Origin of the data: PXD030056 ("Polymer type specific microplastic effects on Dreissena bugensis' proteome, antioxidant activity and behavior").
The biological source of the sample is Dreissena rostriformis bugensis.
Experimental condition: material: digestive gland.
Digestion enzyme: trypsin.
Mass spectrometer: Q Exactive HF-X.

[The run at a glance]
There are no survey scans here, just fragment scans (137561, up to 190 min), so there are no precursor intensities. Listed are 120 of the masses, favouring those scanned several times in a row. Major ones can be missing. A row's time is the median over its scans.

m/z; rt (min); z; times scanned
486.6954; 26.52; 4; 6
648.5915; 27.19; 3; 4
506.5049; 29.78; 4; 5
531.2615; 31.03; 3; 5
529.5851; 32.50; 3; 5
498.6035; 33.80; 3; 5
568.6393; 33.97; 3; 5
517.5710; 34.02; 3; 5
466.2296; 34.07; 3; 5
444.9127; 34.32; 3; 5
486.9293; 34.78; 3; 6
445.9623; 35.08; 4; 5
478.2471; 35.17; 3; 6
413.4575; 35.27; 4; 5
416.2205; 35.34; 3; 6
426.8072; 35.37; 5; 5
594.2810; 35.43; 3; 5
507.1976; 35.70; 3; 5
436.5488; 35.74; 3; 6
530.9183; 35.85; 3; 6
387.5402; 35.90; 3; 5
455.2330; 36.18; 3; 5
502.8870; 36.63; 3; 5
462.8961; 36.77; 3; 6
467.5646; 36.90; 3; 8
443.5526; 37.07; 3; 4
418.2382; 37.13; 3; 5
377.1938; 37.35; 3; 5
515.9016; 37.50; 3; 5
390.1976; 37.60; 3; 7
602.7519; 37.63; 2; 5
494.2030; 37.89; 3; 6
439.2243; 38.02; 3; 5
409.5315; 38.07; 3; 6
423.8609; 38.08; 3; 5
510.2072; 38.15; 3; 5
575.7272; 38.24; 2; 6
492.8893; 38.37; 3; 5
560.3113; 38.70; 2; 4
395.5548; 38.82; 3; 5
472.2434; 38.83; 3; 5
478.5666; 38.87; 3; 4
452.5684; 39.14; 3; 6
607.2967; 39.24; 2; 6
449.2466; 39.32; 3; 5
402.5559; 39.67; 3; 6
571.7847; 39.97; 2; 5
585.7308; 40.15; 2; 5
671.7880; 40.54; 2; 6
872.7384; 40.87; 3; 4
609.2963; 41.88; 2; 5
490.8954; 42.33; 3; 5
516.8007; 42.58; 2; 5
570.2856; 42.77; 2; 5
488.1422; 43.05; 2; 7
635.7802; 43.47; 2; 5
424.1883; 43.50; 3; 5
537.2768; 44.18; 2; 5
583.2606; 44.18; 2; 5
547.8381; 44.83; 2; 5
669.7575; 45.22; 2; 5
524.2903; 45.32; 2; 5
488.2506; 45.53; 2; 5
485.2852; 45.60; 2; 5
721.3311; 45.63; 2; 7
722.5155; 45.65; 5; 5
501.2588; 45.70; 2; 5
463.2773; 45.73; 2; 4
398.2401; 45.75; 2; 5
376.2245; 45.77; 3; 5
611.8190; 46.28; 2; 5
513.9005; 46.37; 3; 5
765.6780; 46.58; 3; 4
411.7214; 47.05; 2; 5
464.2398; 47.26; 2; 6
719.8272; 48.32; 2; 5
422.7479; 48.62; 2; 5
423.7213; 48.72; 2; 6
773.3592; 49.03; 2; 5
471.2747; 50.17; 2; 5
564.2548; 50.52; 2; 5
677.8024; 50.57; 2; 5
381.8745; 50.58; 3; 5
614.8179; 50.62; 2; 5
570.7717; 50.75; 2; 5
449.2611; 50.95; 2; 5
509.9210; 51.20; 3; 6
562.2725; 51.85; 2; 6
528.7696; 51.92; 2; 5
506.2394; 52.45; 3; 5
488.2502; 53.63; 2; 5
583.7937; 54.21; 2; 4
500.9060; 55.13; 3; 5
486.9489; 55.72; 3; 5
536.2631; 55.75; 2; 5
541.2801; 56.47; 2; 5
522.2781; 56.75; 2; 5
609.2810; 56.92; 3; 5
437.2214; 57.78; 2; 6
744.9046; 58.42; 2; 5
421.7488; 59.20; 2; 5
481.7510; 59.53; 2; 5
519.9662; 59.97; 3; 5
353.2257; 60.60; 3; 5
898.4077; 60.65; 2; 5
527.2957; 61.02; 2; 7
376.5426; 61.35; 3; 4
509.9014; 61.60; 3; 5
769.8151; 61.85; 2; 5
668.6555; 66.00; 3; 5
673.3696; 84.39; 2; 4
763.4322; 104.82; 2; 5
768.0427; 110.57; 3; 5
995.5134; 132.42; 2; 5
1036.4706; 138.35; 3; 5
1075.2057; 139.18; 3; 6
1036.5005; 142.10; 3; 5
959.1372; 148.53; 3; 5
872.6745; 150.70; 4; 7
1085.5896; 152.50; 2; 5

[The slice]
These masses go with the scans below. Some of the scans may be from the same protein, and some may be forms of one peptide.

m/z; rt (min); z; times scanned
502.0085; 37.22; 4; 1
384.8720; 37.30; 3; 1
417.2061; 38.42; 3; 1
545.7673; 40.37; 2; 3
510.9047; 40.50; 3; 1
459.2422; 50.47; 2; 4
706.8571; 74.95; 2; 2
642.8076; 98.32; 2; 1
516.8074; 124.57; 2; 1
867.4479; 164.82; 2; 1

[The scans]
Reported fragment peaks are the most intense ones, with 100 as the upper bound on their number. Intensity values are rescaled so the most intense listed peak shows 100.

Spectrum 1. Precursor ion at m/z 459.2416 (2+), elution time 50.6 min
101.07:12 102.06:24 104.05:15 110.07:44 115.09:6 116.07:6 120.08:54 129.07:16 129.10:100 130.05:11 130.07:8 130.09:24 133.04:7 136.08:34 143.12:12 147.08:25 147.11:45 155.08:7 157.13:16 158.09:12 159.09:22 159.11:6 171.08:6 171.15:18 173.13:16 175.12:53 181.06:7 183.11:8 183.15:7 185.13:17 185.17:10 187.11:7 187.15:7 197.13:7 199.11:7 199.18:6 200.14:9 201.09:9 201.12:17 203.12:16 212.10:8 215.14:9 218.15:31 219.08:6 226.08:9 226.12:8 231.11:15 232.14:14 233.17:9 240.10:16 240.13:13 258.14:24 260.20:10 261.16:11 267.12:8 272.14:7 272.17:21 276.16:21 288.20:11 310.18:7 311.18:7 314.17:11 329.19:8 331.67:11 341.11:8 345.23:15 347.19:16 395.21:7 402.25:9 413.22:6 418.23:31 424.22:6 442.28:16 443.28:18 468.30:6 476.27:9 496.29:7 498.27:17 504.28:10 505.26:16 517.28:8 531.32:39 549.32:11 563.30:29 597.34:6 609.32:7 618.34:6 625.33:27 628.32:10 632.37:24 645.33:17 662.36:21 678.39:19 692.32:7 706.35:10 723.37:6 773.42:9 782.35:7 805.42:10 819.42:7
Potential peptides: unknown

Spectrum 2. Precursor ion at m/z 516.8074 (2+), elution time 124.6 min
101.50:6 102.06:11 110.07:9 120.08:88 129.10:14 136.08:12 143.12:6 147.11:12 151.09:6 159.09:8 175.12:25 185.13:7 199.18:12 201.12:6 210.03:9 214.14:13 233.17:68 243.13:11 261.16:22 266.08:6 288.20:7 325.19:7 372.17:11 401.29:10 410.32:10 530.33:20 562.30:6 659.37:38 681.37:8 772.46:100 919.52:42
Potential peptides:
- IFLEELIR - very strong
Labelled peaks: 772.46 -> y6, 120.08 -> F immonium, 233.17 -> a2, 919.52 -> y7, 659.37 -> y5, 175.12 -> y1, 261.16 -> b2, 530.33 -> y4, 102.06 -> E immonium, 243.13 -> int. LE, 372.17 -> int. LEE, 401.29 -> y3, 288.20 -> y2

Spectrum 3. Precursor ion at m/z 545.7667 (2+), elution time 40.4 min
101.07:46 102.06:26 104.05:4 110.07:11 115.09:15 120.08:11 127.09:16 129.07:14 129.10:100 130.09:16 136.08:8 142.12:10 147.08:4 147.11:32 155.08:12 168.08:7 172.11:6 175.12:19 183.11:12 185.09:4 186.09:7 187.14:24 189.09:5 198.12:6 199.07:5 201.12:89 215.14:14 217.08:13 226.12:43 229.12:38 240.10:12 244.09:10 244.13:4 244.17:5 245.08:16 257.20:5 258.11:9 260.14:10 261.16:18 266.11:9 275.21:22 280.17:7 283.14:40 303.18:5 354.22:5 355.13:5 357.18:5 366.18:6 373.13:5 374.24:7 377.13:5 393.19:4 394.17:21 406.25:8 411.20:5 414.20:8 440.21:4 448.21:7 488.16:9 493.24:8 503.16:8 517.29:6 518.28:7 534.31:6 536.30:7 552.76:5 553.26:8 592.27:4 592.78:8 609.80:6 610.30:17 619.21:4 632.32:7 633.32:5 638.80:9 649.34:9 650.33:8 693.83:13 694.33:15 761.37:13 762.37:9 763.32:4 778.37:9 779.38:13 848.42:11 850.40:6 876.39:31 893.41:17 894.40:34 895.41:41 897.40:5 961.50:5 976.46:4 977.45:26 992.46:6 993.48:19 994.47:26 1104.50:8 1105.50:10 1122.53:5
Potential peptides:
- ITDEEELNK - strong
Labelled peaks: 129.10 -> y1-H2O, 147.11 -> y1, 876.39 -> y7, 102.06 -> E immonium, 977.45 -> y8, 187.14 -> a2, 261.16 -> y2, 130.09 -> y1-NH3, 215.14 -> b2, 761.37 -> y6, 374.24 -> y3, 632.32 -> y5, 244.13 -> y2-NH3
Probable co-eluting peptide: VEQGPQVDEDQMKK (3+), giving 229.12 -> b2, 275.21 -> y2, 357.18 -> b3, 406.25 -> y3, 414.20 -> b4, 534.31 -> y4, 649.34 -> y5, 778.37 -> y6, 893.41 -> y7

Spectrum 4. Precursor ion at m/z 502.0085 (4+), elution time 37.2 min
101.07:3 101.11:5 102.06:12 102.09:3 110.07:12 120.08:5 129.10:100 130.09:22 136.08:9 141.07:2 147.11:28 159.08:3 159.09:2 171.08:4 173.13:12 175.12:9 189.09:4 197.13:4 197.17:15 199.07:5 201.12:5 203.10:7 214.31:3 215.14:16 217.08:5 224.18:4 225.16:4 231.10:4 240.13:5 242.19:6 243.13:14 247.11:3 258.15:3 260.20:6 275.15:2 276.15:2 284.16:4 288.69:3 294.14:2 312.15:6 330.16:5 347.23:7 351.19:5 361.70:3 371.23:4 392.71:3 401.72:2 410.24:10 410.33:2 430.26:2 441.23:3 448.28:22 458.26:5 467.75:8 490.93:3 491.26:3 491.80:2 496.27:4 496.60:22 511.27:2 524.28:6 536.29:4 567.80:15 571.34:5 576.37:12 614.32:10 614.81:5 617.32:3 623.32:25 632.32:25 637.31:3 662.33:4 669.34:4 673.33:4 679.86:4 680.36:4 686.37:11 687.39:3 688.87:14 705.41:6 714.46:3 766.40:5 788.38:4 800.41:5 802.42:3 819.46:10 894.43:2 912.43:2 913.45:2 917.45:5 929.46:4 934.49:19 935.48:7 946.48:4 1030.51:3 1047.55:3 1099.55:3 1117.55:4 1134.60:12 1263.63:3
Potential peptides: not identified
Some peaks fit a peptide that may have been co-isolated: KIESIDNEKTSLK (3+), giving 147.11 -> y1, 242.19 -> b2, 260.20 -> y2, 347.23 -> y3, 371.23 -> b3, 448.28 -> y4, 458.26 -> b4, 571.34 -> b5, 576.37 -> y5, 686.37 -> b6, 705.41 -> y6, 800.41 -> b7, 819.46 -> y7, 929.46 -> b8, 934.49 -> y8, 1134.60 -> y10

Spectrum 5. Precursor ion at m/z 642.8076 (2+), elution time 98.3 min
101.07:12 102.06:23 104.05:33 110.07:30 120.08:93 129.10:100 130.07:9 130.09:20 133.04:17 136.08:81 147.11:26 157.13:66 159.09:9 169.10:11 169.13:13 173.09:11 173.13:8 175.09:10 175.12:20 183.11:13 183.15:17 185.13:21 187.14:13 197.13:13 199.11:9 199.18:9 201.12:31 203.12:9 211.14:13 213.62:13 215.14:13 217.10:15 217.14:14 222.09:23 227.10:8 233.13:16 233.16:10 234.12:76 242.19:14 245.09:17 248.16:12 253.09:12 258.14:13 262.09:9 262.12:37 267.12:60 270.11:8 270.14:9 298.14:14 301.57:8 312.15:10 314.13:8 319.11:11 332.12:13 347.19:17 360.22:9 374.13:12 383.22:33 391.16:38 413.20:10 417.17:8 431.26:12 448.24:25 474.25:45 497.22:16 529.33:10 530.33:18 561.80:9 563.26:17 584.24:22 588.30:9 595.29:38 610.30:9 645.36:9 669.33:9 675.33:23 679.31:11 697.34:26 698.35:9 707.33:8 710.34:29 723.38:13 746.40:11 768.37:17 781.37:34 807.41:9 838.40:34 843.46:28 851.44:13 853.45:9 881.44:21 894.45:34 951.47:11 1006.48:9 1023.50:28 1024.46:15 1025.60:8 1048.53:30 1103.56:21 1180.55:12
Potential peptides:
- NFELAFDTAEK - very strong
Labelled peaks: 129.10 -> y1-H2O, 120.08 -> F immonium, 234.12 -> a2, 391.16 -> b3, 262.12 -> b2, 781.37 -> y7, 894.45 -> y8, 710.34 -> y6, 1023.50 -> y9, 147.11 -> y1, 448.24 -> y4, 102.06 -> E immonium, 130.09 -> y1-NH3, 245.09 -> b2-NH3, 347.19 -> y3, 563.26 -> y5, 258.14 -> y2-H2O, 374.13 -> b3-NH3

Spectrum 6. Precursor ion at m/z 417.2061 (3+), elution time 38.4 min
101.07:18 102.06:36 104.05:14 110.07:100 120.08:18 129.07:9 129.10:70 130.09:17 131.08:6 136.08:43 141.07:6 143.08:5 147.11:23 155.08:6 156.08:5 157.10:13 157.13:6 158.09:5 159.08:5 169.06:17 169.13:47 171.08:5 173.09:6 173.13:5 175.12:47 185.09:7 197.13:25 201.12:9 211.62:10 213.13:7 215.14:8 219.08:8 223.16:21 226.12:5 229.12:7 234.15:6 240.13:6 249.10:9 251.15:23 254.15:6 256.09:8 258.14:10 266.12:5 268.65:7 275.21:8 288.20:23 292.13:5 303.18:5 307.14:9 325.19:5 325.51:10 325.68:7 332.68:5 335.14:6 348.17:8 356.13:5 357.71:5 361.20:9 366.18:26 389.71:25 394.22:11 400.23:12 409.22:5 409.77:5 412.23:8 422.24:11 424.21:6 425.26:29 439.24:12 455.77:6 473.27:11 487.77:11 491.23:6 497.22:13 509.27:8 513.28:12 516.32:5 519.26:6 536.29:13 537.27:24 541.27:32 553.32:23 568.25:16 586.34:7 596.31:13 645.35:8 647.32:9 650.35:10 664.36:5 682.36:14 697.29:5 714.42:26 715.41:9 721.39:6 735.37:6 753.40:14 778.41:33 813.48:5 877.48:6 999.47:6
Potential peptides:
- HLDMAEQHLR - very strong
Labelled peaks: 110.07 -> H immonium, 175.12 -> y1, 102.06 -> E immonium, 425.26 -> y3, 366.18 -> b3, 251.15 -> b2, 553.32 -> y4, 288.20 -> y2, 223.16 -> a2, 101.07 -> Q immonium, 568.25 -> b5, 753.40 -> y6, 682.36 -> y5, 104.05 -> M immonium, 536.29 -> y4-NH3, 497.22 -> b4, 348.17 -> b3-H2O, 268.65 -> y4-NH3^2, 213.13 -> y3^2, 491.23 -> y8-H2O^2, 999.47 -> y8, 158.09 -> y1-NH3, 664.36 -> y5-H2O, 332.68 -> y5-H2O^2, 697.29 -> b6
Probable co-eluting peptide: EGSPVGAIDM[+15.9949]KK (3+), giving 147.11 -> y1, 275.21 -> y2, 422.24 -> y3, 537.27 -> y4, 721.39 -> y6, 778.41 -> y7, 877.48 -> y8

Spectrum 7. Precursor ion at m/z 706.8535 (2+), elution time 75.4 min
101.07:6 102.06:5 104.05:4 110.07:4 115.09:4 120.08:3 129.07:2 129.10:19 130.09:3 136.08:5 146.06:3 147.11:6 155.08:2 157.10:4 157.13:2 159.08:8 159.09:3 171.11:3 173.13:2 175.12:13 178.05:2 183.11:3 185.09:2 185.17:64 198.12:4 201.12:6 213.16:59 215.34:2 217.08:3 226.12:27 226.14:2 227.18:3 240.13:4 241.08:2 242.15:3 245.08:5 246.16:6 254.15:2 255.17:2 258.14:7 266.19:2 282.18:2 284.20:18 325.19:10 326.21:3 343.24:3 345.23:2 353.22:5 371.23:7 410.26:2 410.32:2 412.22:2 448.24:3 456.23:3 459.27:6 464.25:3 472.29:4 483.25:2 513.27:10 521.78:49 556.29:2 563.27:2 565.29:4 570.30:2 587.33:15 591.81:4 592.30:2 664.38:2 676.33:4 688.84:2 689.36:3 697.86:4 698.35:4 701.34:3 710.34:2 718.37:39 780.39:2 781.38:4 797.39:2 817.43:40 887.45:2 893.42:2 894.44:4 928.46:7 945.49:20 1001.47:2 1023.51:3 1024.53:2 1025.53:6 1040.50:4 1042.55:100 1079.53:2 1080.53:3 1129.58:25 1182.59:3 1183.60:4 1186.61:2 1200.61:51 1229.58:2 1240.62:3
Against scan 5, the neutral mass is about 128.09 Da heavier. The peaks in common include scan 5's y1, y4, y5, y6, y7, y8 and y9.
Potential peptides:
- KNFELAFDTAEK - strong
Labelled peaks: 226.12 -> b2-NH3, 129.10 -> y1-H2O, 258.14 -> y2-H2O, 147.11 -> y1, 102.06 -> E immonium, 698.35 -> p-NH3^2, 894.44 -> y8, 781.38 -> y7, 697.86 -> p-H2O^2, 120.08 -> F immonium, 130.09 -> y1-NH3, 448.24 -> y4, 1023.51 -> y9, 483.25 -> b8^2, 710.34 -> y6, 563.27 -> y5

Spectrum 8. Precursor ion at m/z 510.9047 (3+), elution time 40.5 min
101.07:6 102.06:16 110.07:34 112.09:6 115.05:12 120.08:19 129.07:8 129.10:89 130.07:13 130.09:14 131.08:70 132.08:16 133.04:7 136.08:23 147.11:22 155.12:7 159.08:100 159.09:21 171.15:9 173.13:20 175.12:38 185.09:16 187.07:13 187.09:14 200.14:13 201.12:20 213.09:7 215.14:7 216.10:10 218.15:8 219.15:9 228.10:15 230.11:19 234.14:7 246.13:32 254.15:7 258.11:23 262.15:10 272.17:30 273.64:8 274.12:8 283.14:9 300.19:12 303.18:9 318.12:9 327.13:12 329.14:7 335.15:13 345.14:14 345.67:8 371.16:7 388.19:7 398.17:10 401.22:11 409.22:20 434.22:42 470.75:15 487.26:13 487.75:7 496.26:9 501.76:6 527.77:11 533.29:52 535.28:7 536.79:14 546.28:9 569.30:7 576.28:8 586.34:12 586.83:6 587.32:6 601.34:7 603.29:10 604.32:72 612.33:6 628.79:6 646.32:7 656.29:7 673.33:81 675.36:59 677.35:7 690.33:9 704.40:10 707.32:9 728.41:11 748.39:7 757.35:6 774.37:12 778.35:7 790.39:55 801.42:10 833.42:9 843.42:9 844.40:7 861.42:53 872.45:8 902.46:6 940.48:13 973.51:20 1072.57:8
Potential peptides:
- SWSDNPDQRPEAK at M+1 - strong
Labelled peaks: 129.10 -> y1-H2O, 246.13 -> a2, 147.11 -> y1, 159.09 -> W immonium, 201.12 -> y2-NH3, 102.06 -> E immonium, 470.75 -> y8^2, 130.09 -> y1-NH3, 200.14 -> y2-H2O, 940.48 -> y8, 728.41 -> y6, 218.15 -> y2, 274.12 -> b2, 101.07 -> Q immonium, 112.09 -> R-NH3 immonium, 628.79 -> y11^2

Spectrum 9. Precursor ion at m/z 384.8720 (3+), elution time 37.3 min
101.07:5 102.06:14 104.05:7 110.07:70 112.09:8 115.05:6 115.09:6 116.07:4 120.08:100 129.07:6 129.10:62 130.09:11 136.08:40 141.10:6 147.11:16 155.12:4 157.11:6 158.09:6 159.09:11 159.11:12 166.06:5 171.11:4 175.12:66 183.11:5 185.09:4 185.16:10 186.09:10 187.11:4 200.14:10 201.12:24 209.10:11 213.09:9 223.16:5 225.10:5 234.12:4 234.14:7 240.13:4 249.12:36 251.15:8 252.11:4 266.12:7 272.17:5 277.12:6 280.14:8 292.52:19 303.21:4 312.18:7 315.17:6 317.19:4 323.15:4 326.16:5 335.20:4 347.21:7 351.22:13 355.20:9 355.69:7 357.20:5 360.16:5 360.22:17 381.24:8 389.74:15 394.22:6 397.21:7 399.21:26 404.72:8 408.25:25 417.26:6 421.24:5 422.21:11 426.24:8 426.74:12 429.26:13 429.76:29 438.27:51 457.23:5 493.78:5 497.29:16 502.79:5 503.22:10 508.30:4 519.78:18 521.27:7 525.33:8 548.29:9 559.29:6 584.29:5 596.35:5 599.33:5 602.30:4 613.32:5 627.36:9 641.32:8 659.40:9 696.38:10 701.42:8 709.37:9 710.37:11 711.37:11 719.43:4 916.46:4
Potential peptides:
- GGWRPSLSHR - very strong
Labelled peaks: 110.07 -> H immonium, 175.12 -> y1, 399.21 -> y3, 519.78 -> y8^2, 426.74 -> y7^2, 159.09 -> W immonium, 696.38 -> y6, 548.29 -> y9^2, 641.32 -> b6, 112.09 -> R-NH3 immonium, 312.18 -> y2, 115.05 -> b2, 157.11 -> y1-H2O, 158.09 -> y1-NH3, 599.33 -> y5, 457.23 -> b4, 613.32 -> a6

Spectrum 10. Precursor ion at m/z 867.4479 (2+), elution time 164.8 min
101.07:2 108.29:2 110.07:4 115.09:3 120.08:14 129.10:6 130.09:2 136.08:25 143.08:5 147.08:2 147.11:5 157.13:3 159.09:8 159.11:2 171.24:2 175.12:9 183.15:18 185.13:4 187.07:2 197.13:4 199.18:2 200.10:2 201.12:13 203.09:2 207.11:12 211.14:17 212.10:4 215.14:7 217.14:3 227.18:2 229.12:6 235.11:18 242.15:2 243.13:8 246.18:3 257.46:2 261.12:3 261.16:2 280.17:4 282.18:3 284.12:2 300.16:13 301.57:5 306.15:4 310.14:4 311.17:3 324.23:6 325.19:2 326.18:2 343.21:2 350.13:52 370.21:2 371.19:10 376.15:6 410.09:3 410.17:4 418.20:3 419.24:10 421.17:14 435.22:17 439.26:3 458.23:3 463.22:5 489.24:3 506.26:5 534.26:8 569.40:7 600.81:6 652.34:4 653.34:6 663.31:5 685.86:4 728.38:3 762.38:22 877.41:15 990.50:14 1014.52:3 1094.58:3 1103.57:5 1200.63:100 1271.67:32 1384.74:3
Potential peptides:
- YADIAPLLDVEDMIR - strong
Labelled peaks: 1200.63 -> b11, 350.13 -> b3, 1271.67 -> y11, 136.08 -> Y immonium, 762.38 -> y6, 235.11 -> b2, 183.15 -> int. PL-CO, 211.14 -> int. PL, 435.22 -> a4, 877.41 -> y7, 990.50 -> y8, 300.16 -> int. ADI, 201.12 -> int. DI-CO, 207.11 -> a2, 371.19 -> int. ADIA, 419.24 -> y3, 175.12 -> y1, 534.26 -> b5, 600.81 -> y10^2, 229.12 -> int. DI, 324.23 -> int. PLL, 1103.57 -> y9, 463.22 -> b4, 506.26 -> a5, 663.31 -> y5, 185.13 -> int. IA, 1384.74 -> y12, 439.26 -> int. PLLD, 282.18 -> int. IAP, 157.13 -> int. IA-CO, 187.07 -> int. AD, 227.18 -> int. LL, 199.18 -> int. LL-CO

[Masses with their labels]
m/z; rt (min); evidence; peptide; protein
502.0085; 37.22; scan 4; not assigned; -
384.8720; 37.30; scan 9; GGWRPSLSHR; Protein kinase domain-containing protein (A0A9D4FZS1)
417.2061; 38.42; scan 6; HLDMAEQHLR; Calponin-homology (CH) domain-containing protein (A0A9D4N851)
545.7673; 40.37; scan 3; ITDEEELNK; Calponin-homology (CH) domain-containing protein (A0A9D4N851)
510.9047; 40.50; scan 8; SWSDNPDQRPEAK at M+1; Protein kinase domain-containing protein (A0A9D4FZS1)
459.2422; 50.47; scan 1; not assigned; -
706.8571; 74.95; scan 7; KNFELAFDTAEK; Calponin-homology (CH) domain-containing protein (A0A9D4N851)
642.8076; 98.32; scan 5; NFELAFDTAEK; Calponin-homology (CH) domain-containing protein (A0A9D4N851)
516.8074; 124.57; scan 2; IFLEELIR; Protein kinase domain-containing protein (A0A9D4FZS1)
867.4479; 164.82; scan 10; YADIAPLLDVEDMIR; Calponin-homology (CH) domain-containing protein (A0A9D4N851)

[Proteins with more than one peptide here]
- Scans 2, 8 and 9: 3 peptides of Protein kinase domain-containing protein (DPMN_136393, A0A9D4FZS1, Dreissena polymorpha). These scans cover residues 950-959, 973-985 and 989-996 of its 998 residues.
- Scans 3, 5, 6, 7 and 10: 5 peptides of Calponin-homology (CH) domain-containing protein (DPMN_015636, A0A9D4N851, Dreissena polymorpha). These scans cover residues 6-14, 88-97 and 289-315 of its 344 residues.